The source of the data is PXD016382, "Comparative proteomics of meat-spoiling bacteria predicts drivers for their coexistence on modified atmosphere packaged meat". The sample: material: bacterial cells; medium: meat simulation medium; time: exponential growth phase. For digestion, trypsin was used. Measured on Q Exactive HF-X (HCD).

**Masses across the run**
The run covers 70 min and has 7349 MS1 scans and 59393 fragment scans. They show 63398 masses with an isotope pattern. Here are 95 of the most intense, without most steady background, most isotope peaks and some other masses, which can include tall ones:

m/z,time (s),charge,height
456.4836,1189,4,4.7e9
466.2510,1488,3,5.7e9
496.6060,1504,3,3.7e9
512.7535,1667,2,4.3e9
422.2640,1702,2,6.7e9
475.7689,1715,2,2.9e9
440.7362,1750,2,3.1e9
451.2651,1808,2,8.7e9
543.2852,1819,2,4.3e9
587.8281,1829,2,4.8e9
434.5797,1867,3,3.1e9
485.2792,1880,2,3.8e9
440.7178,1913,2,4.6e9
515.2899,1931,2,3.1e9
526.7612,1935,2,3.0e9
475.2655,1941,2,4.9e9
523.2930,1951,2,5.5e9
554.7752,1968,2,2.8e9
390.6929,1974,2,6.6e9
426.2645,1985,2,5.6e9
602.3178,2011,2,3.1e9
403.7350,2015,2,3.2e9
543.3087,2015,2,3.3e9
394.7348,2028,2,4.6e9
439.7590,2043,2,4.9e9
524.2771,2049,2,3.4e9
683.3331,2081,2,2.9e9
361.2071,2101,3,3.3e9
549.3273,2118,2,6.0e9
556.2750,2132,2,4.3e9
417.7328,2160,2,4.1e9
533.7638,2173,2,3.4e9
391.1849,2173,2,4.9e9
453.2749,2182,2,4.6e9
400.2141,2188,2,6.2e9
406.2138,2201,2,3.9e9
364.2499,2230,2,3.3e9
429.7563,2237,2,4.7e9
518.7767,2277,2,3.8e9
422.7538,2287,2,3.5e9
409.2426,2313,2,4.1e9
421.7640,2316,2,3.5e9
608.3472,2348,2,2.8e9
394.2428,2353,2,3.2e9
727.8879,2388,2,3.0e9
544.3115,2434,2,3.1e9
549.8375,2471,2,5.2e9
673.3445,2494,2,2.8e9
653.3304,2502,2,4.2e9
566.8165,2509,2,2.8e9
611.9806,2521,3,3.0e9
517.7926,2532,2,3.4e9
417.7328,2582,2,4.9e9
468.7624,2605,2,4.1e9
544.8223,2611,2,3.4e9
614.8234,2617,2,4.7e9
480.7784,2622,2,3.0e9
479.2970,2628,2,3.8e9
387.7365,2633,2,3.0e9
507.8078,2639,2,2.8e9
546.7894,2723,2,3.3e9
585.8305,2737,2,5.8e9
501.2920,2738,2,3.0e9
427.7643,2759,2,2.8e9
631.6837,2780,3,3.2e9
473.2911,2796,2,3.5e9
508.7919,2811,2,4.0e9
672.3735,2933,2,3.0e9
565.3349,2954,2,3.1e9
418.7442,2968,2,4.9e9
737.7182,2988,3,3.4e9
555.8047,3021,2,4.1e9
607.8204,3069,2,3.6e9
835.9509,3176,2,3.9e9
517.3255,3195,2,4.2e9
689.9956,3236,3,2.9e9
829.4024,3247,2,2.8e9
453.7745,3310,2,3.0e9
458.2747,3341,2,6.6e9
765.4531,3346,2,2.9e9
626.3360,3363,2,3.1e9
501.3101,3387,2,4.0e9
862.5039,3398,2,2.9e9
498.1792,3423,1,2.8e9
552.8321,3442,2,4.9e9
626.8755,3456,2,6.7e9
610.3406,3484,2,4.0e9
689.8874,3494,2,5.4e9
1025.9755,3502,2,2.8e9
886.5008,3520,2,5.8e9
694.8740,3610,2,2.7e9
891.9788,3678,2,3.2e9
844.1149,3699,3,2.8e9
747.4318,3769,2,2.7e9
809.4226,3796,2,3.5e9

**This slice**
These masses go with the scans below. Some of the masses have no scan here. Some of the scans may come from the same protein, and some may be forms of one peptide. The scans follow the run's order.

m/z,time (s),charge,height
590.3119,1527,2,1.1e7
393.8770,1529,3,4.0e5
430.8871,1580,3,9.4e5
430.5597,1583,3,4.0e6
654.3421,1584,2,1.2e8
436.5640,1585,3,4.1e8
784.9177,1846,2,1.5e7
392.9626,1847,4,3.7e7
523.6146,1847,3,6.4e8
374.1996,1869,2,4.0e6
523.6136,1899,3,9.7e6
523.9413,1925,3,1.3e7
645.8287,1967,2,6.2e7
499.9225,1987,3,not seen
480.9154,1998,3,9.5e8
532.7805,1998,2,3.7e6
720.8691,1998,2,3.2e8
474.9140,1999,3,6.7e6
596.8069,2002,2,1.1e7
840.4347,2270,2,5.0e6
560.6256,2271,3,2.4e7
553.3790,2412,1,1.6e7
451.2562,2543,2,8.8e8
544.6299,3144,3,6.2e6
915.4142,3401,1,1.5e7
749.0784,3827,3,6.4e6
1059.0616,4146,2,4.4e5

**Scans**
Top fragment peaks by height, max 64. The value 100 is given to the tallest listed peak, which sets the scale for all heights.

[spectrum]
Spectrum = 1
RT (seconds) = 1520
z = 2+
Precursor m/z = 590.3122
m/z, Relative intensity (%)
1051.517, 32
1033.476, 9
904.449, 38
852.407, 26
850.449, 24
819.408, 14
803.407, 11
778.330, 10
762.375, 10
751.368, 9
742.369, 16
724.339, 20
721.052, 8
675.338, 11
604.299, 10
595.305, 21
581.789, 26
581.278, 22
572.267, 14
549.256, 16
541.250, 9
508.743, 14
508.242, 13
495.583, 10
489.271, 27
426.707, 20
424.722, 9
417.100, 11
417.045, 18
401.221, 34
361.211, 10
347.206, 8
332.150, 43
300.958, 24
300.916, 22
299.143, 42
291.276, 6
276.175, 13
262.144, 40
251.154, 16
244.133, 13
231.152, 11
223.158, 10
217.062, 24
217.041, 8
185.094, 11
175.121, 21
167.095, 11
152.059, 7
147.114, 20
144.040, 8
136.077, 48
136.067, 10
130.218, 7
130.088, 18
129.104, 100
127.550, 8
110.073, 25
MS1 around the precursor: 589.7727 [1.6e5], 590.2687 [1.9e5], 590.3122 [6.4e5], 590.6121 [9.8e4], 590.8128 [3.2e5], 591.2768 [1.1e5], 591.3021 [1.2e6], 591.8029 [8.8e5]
Annotation: 147.114 y1, 262.144 y2, 361.211 y3, 489.271 y5, 604.299 y6, 675.338 y7, 904.449 y9, 1051.517 y10, 276.175 b2, 819.408 b8, 129.104 y1-H2O, 130.088 y1-NH3, 244.133 y2-H2O, 508.743 b10-NH3 2+
Peptide candidates:
* KFTQADGAVDK 99%
From: Large ribosomal subunit protein bL31B (rpmE2, A0A9Q3XT55)

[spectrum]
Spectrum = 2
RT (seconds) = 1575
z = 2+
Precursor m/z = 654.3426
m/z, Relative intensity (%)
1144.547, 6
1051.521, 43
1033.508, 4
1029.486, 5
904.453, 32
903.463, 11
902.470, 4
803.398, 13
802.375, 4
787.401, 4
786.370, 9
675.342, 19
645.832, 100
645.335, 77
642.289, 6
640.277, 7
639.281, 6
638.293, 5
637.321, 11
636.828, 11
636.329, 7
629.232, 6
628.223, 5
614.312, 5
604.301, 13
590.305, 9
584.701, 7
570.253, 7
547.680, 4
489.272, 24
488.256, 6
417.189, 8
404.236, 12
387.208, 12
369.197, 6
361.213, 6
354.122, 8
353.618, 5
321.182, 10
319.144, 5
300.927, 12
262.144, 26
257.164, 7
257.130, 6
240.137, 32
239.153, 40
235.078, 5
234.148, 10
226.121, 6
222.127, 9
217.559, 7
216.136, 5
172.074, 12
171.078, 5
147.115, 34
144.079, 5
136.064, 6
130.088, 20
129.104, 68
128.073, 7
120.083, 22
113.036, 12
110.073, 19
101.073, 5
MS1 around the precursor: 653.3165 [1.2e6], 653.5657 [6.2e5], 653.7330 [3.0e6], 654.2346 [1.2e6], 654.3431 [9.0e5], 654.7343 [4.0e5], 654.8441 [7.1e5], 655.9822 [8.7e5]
Compared with scan 1, the neutral mass is about 128.06 Da heavier. Recurring here: that scan's y1, y2, y3, y5, y6, y7, y9 and y10. Moved by the same mass: that scan's b2 to 404.236 (b3 here).
Annotation: 147.115 y1, 262.144 y2, 361.213 y3, 489.272 y5, 604.301 y6, 675.342 y7, 803.398 y8, 904.453 y9, 1051.521 y10, 590.305 y11 2+, 257.164 b2, 404.236 b3, 129.104 y1-H2O, 130.088 y1-NH3, 786.370 y8-NH3, 1033.508 y10-H2O, 239.153 b2-H2O, 240.137 b2-NH3, 387.208 b3-NH3, 488.256 b4-NH3, 802.375 b7-NH3, 1144.547 b11-NH3, 101.073 a1, 645.335 parent-H2O 2+, 645.832 parent-NH3 2+, 120.083 imm. F
Peptide candidates:
* QKFTQADGAVDK 99%
From: Large ribosomal subunit protein bL31B (rpmE2, A0A9Q3XT55)

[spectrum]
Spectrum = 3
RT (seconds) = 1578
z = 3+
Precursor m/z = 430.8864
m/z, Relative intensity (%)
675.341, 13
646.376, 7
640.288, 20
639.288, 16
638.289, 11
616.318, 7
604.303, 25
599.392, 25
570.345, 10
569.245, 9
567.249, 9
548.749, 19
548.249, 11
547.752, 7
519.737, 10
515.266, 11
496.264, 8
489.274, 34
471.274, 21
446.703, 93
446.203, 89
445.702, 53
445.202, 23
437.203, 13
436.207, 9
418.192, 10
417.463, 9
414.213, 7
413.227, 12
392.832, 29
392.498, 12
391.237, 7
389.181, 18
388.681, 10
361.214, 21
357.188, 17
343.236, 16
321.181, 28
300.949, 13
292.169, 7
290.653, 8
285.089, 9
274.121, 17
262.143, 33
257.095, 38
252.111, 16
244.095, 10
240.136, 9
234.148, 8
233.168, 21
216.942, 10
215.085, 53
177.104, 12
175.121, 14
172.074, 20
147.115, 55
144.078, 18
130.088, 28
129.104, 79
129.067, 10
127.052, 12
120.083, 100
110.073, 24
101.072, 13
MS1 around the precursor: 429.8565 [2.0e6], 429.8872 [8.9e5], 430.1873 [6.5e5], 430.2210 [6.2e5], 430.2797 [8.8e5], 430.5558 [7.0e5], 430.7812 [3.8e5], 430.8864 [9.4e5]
Relative to scan 2, the neutral mass is about 17.03 Da lighter. Shared peaks include scan 2's y1, y2, y3, y5, y6 and y7. Moved by the same mass: that scan's b2 to 240.136.
Annotation: 147.115 y1, 262.143 y2, 361.214 y3, 489.274 y5, 604.303 y6, 675.341 y7, 240.136 b2, 616.318 b5, 515.266 b10 2+, 129.104 y1-H2O, 130.088 y1-NH3, 244.095 ADG internal, 101.072 imm. Q, 120.083 imm. F
Peptide candidates:
* [Gln->pyro-Glu]-QKFTQADGAVDK 99%
From: Large ribosomal subunit protein bL31B (rpmE2, A0A9Q3XT55)

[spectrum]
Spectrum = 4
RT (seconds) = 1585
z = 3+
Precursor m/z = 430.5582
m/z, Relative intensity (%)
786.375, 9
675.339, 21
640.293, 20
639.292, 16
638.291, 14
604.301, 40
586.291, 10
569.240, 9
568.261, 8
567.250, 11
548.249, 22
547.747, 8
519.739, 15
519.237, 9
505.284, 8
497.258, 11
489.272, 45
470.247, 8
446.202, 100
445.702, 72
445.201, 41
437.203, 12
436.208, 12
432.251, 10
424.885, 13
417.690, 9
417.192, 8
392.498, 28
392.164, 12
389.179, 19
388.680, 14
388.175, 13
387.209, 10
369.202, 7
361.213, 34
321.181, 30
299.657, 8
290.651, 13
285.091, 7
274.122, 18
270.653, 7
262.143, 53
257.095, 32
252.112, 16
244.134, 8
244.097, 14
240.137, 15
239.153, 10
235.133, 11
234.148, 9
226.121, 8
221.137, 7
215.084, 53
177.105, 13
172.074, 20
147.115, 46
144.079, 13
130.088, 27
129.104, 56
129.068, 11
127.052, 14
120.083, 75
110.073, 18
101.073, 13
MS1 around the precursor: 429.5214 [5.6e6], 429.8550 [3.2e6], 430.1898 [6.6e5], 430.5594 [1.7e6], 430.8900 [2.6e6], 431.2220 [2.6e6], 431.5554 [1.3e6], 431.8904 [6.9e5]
Compared with scan 2, this peptide measures about 18.02 Da lighter. Shared peaks include scan 2's y1, y2, y3, y5, y6 and y7.
Annotation: 147.115 y1, 262.143 y2, 361.213 y3, 432.251 y4, 489.272 y5, 604.301 y6, 675.339 y7, 129.104 y1-H2O, 130.088 y1-NH3, 244.134 y2-H2O, 586.291 y6-H2O, 786.375 y8-NH3, 239.153 b2-H2O, 240.137 b2-NH3, 387.209 b3-NH3, 470.247 b4-NH3, 235.133 b4-H2O 2+, 299.657 b5-NH3 2+, 101.073 a1, 424.885 parent-NH3 3+, 244.097 ADG internal, 120.083 imm. F
Peptide candidates:
* QKFT[Dehydrated]QADGAVDK 85%
From: Large ribosomal subunit protein bL31B (rpmE2, A0A9Q3XT55)

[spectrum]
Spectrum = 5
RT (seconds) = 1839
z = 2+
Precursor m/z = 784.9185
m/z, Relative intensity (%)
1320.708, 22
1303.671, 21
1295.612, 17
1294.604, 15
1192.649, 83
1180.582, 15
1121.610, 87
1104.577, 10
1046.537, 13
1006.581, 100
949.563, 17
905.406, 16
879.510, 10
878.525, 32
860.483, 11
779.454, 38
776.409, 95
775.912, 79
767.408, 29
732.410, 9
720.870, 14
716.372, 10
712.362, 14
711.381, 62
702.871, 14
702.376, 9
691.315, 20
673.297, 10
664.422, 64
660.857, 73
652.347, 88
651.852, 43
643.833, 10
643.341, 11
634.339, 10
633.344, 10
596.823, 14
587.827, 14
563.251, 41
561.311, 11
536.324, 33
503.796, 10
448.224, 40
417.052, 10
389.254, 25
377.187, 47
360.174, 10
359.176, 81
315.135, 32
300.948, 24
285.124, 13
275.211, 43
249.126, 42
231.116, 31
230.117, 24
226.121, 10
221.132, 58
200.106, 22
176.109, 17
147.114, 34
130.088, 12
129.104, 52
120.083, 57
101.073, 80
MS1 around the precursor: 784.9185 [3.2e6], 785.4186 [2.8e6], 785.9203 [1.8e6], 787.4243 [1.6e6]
Annotation: 147.114 y1, 275.211 y2, 389.254 y3, 536.324 y4, 664.422 y5, 779.454 y6, 878.525 y7, 949.563 y8, 1006.581 y9, 503.796 y9 2+, 1121.610 y10, 561.311 y10 2+, 1192.649 y11, 596.823 y11 2+, 1320.708 y12, 660.857 y12 2+, 711.381 y13 2+, 249.126 b2, 377.187 b3, 448.224 b4, 563.251 b5, 691.315 b7, 905.406 b9, 1180.582 b11, 1294.604 b12, 129.104 y1-H2O, 130.088 y1-NH3, 1104.577 y10-NH3, 587.827 y11-H2O 2+, 1303.671 y12-NH3, 651.852 y12-H2O 2+, 652.347 y12-NH3 2+, 702.376 y13-H2O 2+, 702.871 y13-NH3 2+, 231.116 b2-H2O, 359.176 b3-H2O, 673.297 b7-H2O, 221.132 a2, 775.912 parent-H2O 2+, 776.409 parent-NH3 2+, 200.106 QA internal, 230.117 TQ internal, 315.135 QAD internal, 101.073 imm. Q, 120.083 imm. F, 1295.612 b12 iso1
Peptide candidates:
* FTQADGAVDKFNKK 99%
From: Large ribosomal subunit protein bL31B (rpmE2, A0A9Q3XT55)

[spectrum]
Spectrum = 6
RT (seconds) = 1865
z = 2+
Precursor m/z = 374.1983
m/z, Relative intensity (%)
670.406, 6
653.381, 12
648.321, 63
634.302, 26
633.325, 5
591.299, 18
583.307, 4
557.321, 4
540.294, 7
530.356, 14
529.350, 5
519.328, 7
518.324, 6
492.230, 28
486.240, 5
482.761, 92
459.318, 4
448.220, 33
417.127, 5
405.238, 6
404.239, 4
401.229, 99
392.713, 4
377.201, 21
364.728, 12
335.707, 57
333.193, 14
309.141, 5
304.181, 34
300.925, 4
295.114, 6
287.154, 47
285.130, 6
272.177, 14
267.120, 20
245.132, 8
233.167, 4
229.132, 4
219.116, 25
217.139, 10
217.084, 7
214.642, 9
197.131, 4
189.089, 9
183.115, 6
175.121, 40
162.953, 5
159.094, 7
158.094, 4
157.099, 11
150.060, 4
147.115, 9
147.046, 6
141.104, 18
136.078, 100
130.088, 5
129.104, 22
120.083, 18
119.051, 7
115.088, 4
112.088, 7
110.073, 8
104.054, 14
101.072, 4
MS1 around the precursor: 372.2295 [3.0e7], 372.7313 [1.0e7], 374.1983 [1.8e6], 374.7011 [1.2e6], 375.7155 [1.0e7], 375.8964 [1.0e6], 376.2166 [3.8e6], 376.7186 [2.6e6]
Annotation: 175.121 y1, 377.201 y3, 492.230 y4, 591.299 y5, 648.321 y6, 157.099 b2, 158.094 y1-NH3, 229.132 y2-NH3, 129.104 a2, 104.054 imm. M, 112.088 imm. R-NH3
Peptide candidates:
* VGVDMAR 99%
From: OsmC family protein (C122C_1053, A0A9Q3SX29)

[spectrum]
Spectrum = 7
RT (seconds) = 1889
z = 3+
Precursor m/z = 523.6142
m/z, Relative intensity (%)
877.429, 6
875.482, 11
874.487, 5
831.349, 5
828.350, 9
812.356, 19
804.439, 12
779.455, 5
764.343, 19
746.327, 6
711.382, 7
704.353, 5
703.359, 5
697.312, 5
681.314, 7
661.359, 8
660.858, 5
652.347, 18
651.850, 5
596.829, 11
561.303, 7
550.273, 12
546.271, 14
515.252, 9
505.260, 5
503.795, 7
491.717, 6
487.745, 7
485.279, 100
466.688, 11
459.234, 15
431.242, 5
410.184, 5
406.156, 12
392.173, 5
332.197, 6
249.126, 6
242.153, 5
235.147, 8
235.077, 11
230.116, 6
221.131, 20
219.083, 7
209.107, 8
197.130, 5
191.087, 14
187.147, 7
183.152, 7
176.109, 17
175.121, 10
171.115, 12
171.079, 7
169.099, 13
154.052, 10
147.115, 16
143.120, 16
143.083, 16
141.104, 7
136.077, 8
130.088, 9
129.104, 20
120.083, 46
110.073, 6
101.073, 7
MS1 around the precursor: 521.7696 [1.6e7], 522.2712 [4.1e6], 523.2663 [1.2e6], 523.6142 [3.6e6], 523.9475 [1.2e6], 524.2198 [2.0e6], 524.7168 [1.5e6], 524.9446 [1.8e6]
The same neutral mass as scan 5, in a different charge state. The peaks in common include scan 5's b2, y1, y6, y9 2+, y10 2+, y11 2+, y12 2+ and y13 2+.
Annotation: 147.115 y1, 779.455 y6, 503.795 y9 2+, 561.303 y10 2+, 596.829 y11 2+, 660.858 y12 2+, 711.382 y13 2+, 249.126 b2, 129.104 y1-H2O, 130.088 y1-NH3, 651.850 y12-H2O 2+, 652.347 y12-NH3 2+, 221.131 a2, 101.073 imm. Q, 120.083 imm. F, 661.359 y12 2+ iso1
Peptide candidates:
* FTQADGAVDKFNKK 99%
From: Large ribosomal subunit protein bL31B (rpmE2, A0A9Q3XT55)

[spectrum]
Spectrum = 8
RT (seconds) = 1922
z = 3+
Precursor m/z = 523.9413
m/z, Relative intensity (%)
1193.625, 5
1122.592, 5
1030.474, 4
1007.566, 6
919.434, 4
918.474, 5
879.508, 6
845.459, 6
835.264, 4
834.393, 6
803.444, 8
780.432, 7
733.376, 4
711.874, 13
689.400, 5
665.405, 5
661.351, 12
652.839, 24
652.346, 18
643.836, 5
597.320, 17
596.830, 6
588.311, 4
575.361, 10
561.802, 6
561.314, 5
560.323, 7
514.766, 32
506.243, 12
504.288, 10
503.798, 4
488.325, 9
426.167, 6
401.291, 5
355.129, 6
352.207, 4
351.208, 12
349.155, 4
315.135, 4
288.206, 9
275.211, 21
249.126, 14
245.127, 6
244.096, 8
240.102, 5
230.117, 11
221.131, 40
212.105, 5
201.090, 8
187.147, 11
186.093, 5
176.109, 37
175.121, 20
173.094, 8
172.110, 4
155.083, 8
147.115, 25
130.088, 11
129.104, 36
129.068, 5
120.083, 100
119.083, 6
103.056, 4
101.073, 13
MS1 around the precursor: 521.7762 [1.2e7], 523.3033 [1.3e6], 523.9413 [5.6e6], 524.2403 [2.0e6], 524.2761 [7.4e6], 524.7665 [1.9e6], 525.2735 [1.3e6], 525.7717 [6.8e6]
Compared with scan 5, the neutral mass is about 0.98 Da heavier. Recurring here: that scan's b2, y1 and y2. Moved by the same mass, divided by the ion's charge: that scan's y5 to 665.405, y6 to 780.432, y7 to 879.508, y9 to 1007.566, y9 2+ to 504.288.
Annotation: 147.115 y1, 275.211 y2, 665.405 y5, 780.432 y6, 879.508 y7, 1007.566 y9, 504.288 y9 2+, 1122.592 y10, 561.802 y10 2+, 1193.625 y11, 597.320 y11 2+, 661.351 y12 2+, 711.874 y13 2+, 249.126 b2, 129.104 y1-H2O, 130.088 y1-NH3, 588.311 y11-H2O 2+, 652.346 y12-H2O 2+, 652.839 y12-NH3 2+, 221.131 a2, 129.068 GA internal, 212.105 TQ-H2O internal, 230.117 TQ internal, 244.096 ADG internal, 315.135 QAD internal, 101.073 imm. Q, 120.083 imm. F
Peptide candidates:
* FTQADGAVDKFN[Deamidated]KK 95%
From: Large ribosomal subunit protein bL31B (rpmE2, A0A9Q3XT55)

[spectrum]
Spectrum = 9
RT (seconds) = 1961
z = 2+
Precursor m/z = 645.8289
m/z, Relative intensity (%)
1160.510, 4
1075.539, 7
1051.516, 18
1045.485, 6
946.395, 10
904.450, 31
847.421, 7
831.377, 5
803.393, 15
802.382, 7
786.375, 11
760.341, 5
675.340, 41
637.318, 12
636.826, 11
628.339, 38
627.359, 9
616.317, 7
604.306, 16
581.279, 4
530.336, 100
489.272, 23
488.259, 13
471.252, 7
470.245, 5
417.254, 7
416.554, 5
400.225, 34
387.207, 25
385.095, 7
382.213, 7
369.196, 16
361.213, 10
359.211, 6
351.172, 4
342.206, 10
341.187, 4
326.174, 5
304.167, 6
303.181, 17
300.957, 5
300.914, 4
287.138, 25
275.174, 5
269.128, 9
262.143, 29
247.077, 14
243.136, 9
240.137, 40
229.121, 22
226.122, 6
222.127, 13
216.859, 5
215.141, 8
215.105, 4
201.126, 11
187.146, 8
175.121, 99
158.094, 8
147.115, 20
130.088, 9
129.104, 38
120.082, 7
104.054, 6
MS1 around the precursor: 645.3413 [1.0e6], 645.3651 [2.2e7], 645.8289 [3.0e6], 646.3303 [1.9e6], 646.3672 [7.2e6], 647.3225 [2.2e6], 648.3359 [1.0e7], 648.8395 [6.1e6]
The same neutral mass as scan 3, at another charge, but 6 min later. Shared peaks include scan 3's b2, b5, y1, y2, y3, y5, y6 and y7.
Annotation: 147.115 y1, 262.143 y2, 361.213 y3, 489.272 y5, 604.306 y6, 675.340 y7, 803.393 y8, 904.450 y9, 1051.516 y10, 240.137 b2, 387.207 b3, 488.259 b4, 616.317 b5, 802.382 b7, 129.104 y1-H2O, 130.088 y1-NH3, 786.375 y8-NH3, 222.127 b2-H2O, 369.196 b3-H2O, 470.245 b4-H2O, 359.211 a3, 636.826 parent-H2O 2+, 637.318 parent-NH3 2+, 215.105 VD internal, 120.082 imm. F
Peptide candidates:
* [Gln->pyro-Glu]-QKFTQADGAVDK 99%
From: Large ribosomal subunit protein bL31B (rpmE2, A0A9Q3XT55)

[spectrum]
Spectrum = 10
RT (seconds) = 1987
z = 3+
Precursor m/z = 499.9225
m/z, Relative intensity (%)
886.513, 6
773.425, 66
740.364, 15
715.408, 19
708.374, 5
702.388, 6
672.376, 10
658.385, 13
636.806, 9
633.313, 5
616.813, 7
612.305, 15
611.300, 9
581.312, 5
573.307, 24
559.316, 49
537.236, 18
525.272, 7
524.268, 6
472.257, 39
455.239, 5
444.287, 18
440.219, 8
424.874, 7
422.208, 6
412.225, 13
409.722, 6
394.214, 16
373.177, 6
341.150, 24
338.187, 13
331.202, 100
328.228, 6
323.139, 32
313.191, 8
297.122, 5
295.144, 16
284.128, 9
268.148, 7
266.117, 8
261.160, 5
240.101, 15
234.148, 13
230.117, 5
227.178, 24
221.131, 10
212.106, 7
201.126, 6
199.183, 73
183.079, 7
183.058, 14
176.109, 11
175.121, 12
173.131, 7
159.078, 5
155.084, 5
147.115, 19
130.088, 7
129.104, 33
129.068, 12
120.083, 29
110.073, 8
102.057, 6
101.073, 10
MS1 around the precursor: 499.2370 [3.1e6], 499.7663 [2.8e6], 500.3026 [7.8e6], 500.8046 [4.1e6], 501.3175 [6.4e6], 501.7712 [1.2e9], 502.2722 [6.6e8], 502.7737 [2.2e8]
Annotation: 147.115 y1, 261.160 y2, 708.374 y5, 130.088 y1-NH3, 221.131 a2, 120.083 imm. F
Peptide candidates:
* FTQADGAVDK[Carbamidomethyl]FNK 15%
* FTQADGAVD[Carbamidomethyl]KFNK 10%
* [Carbamidomethyl]-FTQADGAVDKFNK 5%
From: Large ribosomal subunit protein bL31B (rpmE2, A0A9Q3XT55), if the peptide is right

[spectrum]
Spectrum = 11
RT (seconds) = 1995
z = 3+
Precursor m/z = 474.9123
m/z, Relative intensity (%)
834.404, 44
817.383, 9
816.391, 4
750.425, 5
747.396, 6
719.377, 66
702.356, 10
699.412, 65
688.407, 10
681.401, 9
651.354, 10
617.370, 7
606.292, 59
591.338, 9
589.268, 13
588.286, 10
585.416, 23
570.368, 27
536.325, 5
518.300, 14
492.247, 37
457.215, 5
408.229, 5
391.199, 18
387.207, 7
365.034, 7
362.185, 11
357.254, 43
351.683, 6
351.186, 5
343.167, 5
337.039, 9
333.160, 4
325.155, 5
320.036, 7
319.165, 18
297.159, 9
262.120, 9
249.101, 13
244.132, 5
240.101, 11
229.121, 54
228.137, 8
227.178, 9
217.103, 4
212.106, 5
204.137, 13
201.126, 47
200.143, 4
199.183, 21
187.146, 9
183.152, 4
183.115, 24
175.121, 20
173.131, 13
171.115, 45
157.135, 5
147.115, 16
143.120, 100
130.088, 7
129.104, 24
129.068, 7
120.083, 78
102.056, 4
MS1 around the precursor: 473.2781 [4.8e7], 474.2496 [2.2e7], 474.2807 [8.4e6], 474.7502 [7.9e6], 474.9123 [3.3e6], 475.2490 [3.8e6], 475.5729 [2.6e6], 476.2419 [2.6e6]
Annotation: 147.115 y1, 408.229 y3, 536.325 y4, 651.354 y5, 750.425 y6, 129.104 y1-H2O, 130.088 y1-NH3, 244.132 y2-NH3, 391.199 y3-NH3, 120.083 imm. F
Peptide candidates:
* FTQAD[Dehydrated]GAVDKFNK 20%
* FT[Dehydrated]QADGAVDKFNK 20%
From: Large ribosomal subunit protein bL31B (rpmE2, A0A9Q3XT55), if the peptide is right

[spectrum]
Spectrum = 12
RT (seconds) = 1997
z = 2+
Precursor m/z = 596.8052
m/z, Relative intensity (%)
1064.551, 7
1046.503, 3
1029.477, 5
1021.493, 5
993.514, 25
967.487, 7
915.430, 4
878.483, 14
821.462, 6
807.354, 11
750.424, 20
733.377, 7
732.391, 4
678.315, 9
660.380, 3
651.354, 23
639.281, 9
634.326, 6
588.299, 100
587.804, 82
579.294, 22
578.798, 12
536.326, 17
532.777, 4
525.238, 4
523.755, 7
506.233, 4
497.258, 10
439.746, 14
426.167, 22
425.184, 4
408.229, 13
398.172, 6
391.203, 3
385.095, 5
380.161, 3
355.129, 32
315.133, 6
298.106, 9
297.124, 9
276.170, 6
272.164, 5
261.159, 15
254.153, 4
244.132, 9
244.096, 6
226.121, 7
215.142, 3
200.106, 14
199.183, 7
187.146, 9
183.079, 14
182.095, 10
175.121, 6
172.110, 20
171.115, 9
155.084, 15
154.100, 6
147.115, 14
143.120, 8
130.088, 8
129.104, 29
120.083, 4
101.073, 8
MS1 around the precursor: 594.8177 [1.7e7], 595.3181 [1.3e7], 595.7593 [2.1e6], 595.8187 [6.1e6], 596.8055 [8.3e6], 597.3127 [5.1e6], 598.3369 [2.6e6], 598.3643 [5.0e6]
Annotation: 147.115 y1, 261.159 y2, 408.229 y3, 536.326 y4, 651.354 y5, 750.424 y6, 821.462 y7, 878.483 y8, 439.746 y8 2+, 993.514 y9, 497.258 y9 2+, 1064.551 y10, 532.777 y10 2+, 200.106 b2, 315.133 b3, 1046.503 b10, 523.755 b10 2+, 129.104 y1-H2O, 130.088 y1-NH3, 244.132 y2-NH3, 391.203 y3-NH3, 634.326 y5-NH3, 182.095 b2-H2O, 183.079 b2-NH3, 297.124 b3-H2O, 298.106 b3-NH3, 355.129 b4-NH3, 425.184 b5-H2O, 426.167 b5-NH3, 525.238 b6-NH3, 639.281 b7-H2O, 915.430 b9-NH3, 1029.477 b10-NH3, 101.073 a1, 172.110 a2, 587.804 parent-H2O 2+, 588.299 parent-NH3 2+, 143.120 AV-CO internal, 171.115 AV internal, 244.096 ADG internal, 120.083 imm. F
Peptide candidates:
* QADGAVDKFNK 90%
From: Large ribosomal subunit protein bL31B (rpmE2, A0A9Q3XT55)

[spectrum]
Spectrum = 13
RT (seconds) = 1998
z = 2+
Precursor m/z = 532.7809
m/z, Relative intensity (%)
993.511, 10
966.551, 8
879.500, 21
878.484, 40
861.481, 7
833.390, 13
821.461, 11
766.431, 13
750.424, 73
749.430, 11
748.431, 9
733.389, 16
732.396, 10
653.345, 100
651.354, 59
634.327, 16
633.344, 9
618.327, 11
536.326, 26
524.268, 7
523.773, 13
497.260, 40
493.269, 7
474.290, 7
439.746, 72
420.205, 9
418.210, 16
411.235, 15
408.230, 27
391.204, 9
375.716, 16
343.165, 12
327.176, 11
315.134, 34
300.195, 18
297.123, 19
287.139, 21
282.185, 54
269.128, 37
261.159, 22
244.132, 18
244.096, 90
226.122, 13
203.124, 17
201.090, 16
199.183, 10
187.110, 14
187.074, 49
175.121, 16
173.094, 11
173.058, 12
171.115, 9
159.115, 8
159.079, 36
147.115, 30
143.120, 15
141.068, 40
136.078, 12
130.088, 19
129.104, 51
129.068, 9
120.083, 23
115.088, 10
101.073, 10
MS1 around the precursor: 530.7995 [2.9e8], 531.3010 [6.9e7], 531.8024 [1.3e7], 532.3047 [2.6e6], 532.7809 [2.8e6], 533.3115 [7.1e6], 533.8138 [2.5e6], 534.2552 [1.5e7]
Against scan 12, this peptide measures about 128.05 Da lighter. The peaks in common include that scan's y4, y5, y6, y7, y8, y8 2+, y9 and y9 2+.
Annotation: 147.115 y1, 261.159 y2, 408.230 y3, 536.326 y4, 651.354 y5, 750.424 y6, 375.716 y6 2+, 821.461 y7, 411.235 y7 2+, 878.484 y8, 439.746 y8 2+, 993.511 y9, 497.260 y9 2+, 187.074 b2, 244.096 b3, 315.134 b4, 129.104 y1-H2O, 130.088 y1-NH3, 244.132 y2-NH3, 391.204 y3-NH3, 633.344 y5-H2O, 634.327 y5-NH3, 297.123 b4-H2O, 159.079 a2, 287.139 a4, 523.773 parent-H2O 2+, 524.268 parent-NH3 2+, 101.073 GA-CO internal, 129.068 GA internal, 143.120 AV-CO internal, 171.115 AV internal, 173.058 DG internal, 343.165 DGAV internal, 120.083 imm. F
Peptide candidates:
* ADGAVDKFNK 99%
From: Large ribosomal subunit protein bL31B (rpmE2, A0A9Q3XT55)

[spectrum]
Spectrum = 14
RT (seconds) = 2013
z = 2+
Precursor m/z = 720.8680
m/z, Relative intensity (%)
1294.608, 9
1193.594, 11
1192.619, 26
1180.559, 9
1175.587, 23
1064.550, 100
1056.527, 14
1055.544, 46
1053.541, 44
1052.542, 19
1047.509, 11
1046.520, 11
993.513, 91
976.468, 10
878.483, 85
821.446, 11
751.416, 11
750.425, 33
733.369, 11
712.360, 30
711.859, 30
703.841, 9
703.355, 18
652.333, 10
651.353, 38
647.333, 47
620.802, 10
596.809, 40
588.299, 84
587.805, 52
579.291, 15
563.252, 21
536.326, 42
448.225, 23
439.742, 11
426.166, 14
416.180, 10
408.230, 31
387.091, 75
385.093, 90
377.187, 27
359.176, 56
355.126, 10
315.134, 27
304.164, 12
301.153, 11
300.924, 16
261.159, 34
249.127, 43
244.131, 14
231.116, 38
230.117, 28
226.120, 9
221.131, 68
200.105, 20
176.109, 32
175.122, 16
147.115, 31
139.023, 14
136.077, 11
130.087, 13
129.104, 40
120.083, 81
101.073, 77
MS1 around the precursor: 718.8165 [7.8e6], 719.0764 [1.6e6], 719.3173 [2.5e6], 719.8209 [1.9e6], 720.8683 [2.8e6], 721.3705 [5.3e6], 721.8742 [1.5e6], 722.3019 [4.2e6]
Compared with scan 7, the neutral mass is about 128.10 Da lighter. Recurring here: scan 7's b2 and y1. Moved by the same mass, divided by the ion's charge: scan 7's y6 to 651.353 (y5 here), y9 2+ to 439.742 (y8 2+ here), y12 2+ to 596.809 (y11 2+ here), y13 2+ to 647.333 (y12 2+ here).
Annotation: 147.115 y1, 261.159 y2, 408.230 y3, 536.326 y4, 651.353 y5, 750.425 y6, 878.483 y8, 439.742 y8 2+, 993.513 y9, 1064.550 y10, 1192.619 y11, 596.809 y11 2+, 647.333 y12 2+, 249.127 b2, 377.187 b3, 448.225 b4, 563.252 b5, 129.104 y1-H2O, 130.087 y1-NH3, 244.131 y2-NH3, 1175.587 y11-NH3, 587.805 y11-H2O 2+, 588.299 y11-NH3 2+, 231.116 b2-H2O, 359.176 b3-H2O, 221.131 a2, 711.859 parent-H2O 2+, 712.360 parent-NH3 2+, 200.105 QA internal, 230.117 TQ internal, 301.153 TQA internal, 315.134 QAD internal, 416.180 TQAD internal, 101.073 imm. Q, 120.083 imm. F
Peptide candidates:
* FTQADGAVDKFNK 99%
From: Large ribosomal subunit protein bL31B (rpmE2, A0A9Q3XT55)

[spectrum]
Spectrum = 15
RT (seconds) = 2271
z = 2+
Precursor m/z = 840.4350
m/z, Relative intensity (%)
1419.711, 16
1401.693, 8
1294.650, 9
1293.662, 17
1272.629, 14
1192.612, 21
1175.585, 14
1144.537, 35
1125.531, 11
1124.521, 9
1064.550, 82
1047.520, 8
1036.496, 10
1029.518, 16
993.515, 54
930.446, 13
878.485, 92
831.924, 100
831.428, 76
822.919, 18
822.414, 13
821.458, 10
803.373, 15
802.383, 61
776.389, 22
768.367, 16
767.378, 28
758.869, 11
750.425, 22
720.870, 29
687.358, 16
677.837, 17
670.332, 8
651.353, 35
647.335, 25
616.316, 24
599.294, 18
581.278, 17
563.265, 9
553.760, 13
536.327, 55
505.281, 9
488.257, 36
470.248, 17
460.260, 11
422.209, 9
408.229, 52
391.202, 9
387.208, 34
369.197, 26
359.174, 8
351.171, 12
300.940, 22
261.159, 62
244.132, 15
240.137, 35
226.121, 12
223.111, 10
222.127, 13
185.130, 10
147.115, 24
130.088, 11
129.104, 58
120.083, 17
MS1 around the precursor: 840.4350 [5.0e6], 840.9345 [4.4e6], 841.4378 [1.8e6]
Relative to scan 9, the neutral mass is about 389.21 Da heavier. Shared peaks include scan 9's b2, b3, b4, b5, b7 and y1. Shifted by that mass: scan 9's y2 to 651.353 (y5 here), y3 to 750.425 (y6 here), y5 to 878.485 (y8 here), y6 to 993.515 (y9 here), y7 to 1064.550 (y10 here).
Annotation: 147.115 y1, 261.159 y2, 408.229 y3, 536.327 y4, 651.353 y5, 750.425 y6, 821.458 y7, 878.485 y8, 993.515 y9, 1064.550 y10, 1192.612 y11, 1293.662 y12, 647.335 y12 2+, 720.870 y13 2+, 240.137 b2, 387.208 b3, 488.257 b4, 616.316 b5, 687.358 b6, 802.383 b7, 930.446 b9, 1029.518 b10, 1144.537 b11, 1272.629 b12, 1419.711 b13, 767.378 b14 2+, 129.104 y1-H2O, 130.088 y1-NH3, 244.132 y2-NH3, 391.202 y3-NH3, 1047.520 y10-NH3, 1175.585 y11-NH3, 222.127 b2-H2O, 223.111 b2-NH3, 369.197 b3-H2O, 470.248 b4-H2O, 599.294 b5-NH3, 670.332 b6-NH3, 1401.693 b13-H2O, 758.869 b14-NH3 2+, 460.260 a4, 831.428 parent-H2O 2+, 831.924 parent-NH3 2+, 505.281 KFTQ internal, 120.083 imm. F
Peptide candidates:
* [Gln->pyro-Glu]-QKFTQADGAVDKFNK 99%
From: Large ribosomal subunit protein bL31B (rpmE2, A0A9Q3XT55)

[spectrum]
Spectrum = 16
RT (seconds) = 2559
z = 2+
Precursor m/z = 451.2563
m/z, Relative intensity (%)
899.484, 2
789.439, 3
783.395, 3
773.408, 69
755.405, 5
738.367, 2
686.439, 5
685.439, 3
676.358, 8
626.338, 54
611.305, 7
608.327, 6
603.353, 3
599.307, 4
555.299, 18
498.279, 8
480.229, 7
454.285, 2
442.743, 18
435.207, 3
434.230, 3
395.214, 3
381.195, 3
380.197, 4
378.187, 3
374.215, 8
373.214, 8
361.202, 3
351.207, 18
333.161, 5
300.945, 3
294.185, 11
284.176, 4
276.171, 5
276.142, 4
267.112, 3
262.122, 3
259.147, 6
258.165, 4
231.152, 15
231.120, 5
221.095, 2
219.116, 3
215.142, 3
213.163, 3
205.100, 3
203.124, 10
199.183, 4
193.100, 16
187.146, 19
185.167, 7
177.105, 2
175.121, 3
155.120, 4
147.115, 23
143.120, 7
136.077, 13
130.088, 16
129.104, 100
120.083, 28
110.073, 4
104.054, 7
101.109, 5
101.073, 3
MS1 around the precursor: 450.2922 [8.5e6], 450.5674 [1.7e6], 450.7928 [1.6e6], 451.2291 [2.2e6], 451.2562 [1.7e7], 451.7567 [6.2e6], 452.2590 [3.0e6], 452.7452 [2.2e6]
Annotation: 147.115 y1, 294.185 y2, 351.207 y3, 498.279 y4, 555.299 y5, 626.338 y6, 773.408 y7, 276.171 b2, 608.327 b6, 129.104 y1-H2O, 130.088 y1-NH3, 258.165 b2-H2O, 259.147 b2-NH3, 738.367 b7-NH3, 101.109 a1, 442.743 parent-NH3 2+, 177.105 GF-CO internal, 205.100 GF internal, 219.116 FA internal, 262.122 GFG internal, 333.161 AGFG internal, 120.083 imm. F
Peptide candidates:
* KFAGFGFK 99%
From: Large ribosomal subunit protein bL31B (rpmE2, A0A9Q3XT55)

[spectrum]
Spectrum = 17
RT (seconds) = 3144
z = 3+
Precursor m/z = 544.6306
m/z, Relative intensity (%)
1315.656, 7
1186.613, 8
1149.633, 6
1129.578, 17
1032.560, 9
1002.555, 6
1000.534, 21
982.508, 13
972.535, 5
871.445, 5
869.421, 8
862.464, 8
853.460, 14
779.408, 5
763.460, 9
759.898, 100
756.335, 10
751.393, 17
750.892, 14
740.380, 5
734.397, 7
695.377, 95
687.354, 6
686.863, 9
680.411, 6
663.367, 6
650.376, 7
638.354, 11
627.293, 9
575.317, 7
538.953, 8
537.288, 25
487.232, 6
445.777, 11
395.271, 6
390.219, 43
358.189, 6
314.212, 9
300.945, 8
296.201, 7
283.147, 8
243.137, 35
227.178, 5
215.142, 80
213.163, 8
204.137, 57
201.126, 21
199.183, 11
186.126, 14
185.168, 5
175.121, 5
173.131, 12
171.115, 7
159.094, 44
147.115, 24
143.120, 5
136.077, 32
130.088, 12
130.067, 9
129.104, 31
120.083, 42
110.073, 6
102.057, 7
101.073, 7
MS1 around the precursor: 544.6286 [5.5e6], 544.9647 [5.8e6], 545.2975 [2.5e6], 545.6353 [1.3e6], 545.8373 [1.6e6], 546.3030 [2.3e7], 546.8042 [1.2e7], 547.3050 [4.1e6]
Annotation: 147.115 y1, 204.137 y2, 390.219 y3, 537.288 y4, 650.376 y5, 763.460 y6, 1032.560 y9, 638.354 y11 2+, 695.377 y12 2+, 759.898 y13 2+, 243.137 b2, 869.421 b8, 982.508 b9, 129.104 y1-H2O, 130.088 y1-NH3, 186.126 y2-H2O, 686.863 y12-NH3 2+, 750.892 y13-H2O 2+, 215.142 a2, 538.953 parent-NH3 3+, 199.183 LL-CO internal, 227.178 LL internal, 358.189 NSR internal, 487.232 ENSR internal, 102.057 imm. E, 120.083 imm. F, 159.094 imm. W, 751.393 y13-H2O 2+ iso1
Peptide candidates:
* IENSRPGDLLFWGK 99%
From: C40 family peptidase (C122C_0531, A0A9Q3SVH8)

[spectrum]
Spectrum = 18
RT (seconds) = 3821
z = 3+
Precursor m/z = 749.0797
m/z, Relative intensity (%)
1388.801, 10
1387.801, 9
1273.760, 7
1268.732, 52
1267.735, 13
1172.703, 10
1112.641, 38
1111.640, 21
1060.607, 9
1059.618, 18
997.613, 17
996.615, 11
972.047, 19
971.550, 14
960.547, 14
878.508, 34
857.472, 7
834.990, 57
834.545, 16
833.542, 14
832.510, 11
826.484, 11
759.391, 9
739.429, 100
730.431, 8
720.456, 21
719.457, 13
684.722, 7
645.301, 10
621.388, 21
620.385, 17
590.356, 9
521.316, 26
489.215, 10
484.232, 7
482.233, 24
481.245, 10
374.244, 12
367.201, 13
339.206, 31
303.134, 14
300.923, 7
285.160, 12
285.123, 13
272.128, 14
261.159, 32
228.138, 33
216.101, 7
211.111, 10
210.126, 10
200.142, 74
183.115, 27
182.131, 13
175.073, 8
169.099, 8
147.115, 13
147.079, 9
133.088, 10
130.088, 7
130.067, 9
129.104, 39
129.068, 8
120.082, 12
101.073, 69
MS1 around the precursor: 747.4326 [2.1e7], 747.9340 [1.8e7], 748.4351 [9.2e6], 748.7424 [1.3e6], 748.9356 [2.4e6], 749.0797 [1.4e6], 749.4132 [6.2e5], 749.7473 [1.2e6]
Annotation: 147.115 y1, 590.356 y5, 960.547 y8, 1059.618 y9, 1172.703 y10, 1273.760 y11, 1387.801 y12, 834.990 y15 2+, 878.508 y16 2+, 971.550 y17 2+, 175.073 b2, 303.134 b3, 489.215 b4, 129.104 y1-H2O, 130.088 y1-NH3, 826.484 y15-NH3 2+, 285.123 b3-H2O, 147.079 a2, 101.073 imm. Q, 972.047 y17 2+ iso1, 1388.801 y12 iso1
Peptide candidates:
* SSQWSPALNTLVQELSDLKK at M+1 99%
From: C40 family peptidase (C122C_0531, A0A9Q3SVH8)

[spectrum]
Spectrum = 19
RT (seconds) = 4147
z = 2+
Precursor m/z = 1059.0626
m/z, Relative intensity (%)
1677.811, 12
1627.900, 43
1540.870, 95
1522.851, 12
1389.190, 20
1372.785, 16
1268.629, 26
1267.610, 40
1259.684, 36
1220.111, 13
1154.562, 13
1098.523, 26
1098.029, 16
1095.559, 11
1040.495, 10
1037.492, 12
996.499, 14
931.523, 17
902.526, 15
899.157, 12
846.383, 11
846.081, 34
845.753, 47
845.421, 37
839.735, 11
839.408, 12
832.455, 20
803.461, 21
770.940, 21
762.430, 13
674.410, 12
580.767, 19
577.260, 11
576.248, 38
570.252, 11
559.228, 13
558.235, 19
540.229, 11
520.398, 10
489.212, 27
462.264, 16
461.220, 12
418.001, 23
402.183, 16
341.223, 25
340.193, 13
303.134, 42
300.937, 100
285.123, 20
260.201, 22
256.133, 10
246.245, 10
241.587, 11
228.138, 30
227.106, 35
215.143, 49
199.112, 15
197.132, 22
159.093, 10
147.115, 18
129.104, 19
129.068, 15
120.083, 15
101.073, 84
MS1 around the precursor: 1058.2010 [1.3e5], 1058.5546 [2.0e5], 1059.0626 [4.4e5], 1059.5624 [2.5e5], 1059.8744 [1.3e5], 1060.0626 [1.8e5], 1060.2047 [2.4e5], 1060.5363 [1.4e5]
Annotation: 147.115 y1, 260.201 y2, 462.264 y4, 832.455 y7, 931.523 y8, 1259.684 y11, 1372.785 y12, 1540.870 y14, 770.940 y14 2+, 1627.900 y15, 303.134 b3, 489.212 b4, 576.248 b5, 129.104 y1-H2O, 1522.851 y14-H2O, 762.430 y14-NH3 2+, 285.123 b3-H2O, 558.235 b5-H2O, 559.228 b5-NH3, 839.408 b8-H2O, 461.220 a4, 256.133 SPA internal, 341.223 LVQ internal, 402.183 SQW internal, 101.073 imm. Q, 159.093 imm. W
Peptide candidates:
* SSQWSPALNTLVQELSDLK at M+1 99%
From: C40 family peptidase (C122C_0531, A0A9Q3SVH8)

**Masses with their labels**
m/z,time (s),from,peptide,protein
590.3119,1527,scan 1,KFTQADGAVDK,rpmE2
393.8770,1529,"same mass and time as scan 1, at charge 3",KFTQADGAVDK,rpmE2
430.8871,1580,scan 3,[Gln->pyro-Glu]-QKFTQADGAVDK,rpmE2
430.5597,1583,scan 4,QKFT[Dehydrated]QADGAVDK,rpmE2
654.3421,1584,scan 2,QKFTQADGAVDK,rpmE2
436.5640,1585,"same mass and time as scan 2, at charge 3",QKFTQADGAVDK,rpmE2
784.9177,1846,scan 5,FTQADGAVDKFNKK,rpmE2
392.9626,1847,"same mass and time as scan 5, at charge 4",FTQADGAVDKFNKK,rpmE2
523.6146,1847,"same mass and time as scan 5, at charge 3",FTQADGAVDKFNKK,rpmE2
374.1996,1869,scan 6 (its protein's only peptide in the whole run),VGVDMAR,OsmC family protein (A0A9Q3SX29) (rests on one peptide)
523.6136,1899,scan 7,FTQADGAVDKFNKK,rpmE2
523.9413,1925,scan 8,FTQADGAVDKFN[Deamidated]KK,rpmE2
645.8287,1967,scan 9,[Gln->pyro-Glu]-QKFTQADGAVDK,rpmE2
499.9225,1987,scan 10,FTQADGAVDK[Carbamidomethyl]FNK (only a guess),"rpmE2, if the peptide is right"
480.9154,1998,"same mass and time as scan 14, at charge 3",FTQADGAVDKFNK,rpmE2
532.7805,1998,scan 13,ADGAVDKFNK,rpmE2
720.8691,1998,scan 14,FTQADGAVDKFNK,rpmE2
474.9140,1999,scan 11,FTQAD[Dehydrated]GAVDKFNK (only a guess),"rpmE2, if the peptide is right"
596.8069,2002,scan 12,QADGAVDKFNK,rpmE2
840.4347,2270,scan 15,[Gln->pyro-Glu]-QKFTQADGAVDKFNK,rpmE2
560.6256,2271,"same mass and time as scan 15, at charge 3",[Gln->pyro-Glu]-QKFTQADGAVDKFNK,rpmE2
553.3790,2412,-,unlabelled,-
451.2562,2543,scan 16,KFAGFGFK,rpmE2
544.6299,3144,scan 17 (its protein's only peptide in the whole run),IENSRPGDLLFWGK,C40 family peptidase (A0A9Q3SVH8) (rests on one peptide)
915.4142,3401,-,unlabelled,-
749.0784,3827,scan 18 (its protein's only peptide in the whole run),SSQWSPALNTLVQELSDLKK at M+1,C40 family peptidase (A0A9Q3SVH8) (rests on one peptide)
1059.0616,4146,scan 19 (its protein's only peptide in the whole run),SSQWSPALNTLVQELSDLK at M+1,C40 family peptidase (A0A9Q3SVH8) (rests on one peptide)

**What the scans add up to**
- Scans 1, 2, 3, 4, 5, 7, 8, 9, 12, 13, 14, 15 and 16: 8 peptides of Large ribosomal subunit protein bL31B (rpmE2, A0A9Q3XT55). These scans cover residues 61-83 of its 88 residues. Scans 10 and 11 may belong here too.
- Scans 17, 18 and 19: 3 peptides of C40 family peptidase (C122C_0531, A0A9Q3SVH8). These scans cover residues 39-72 of its 116 residues.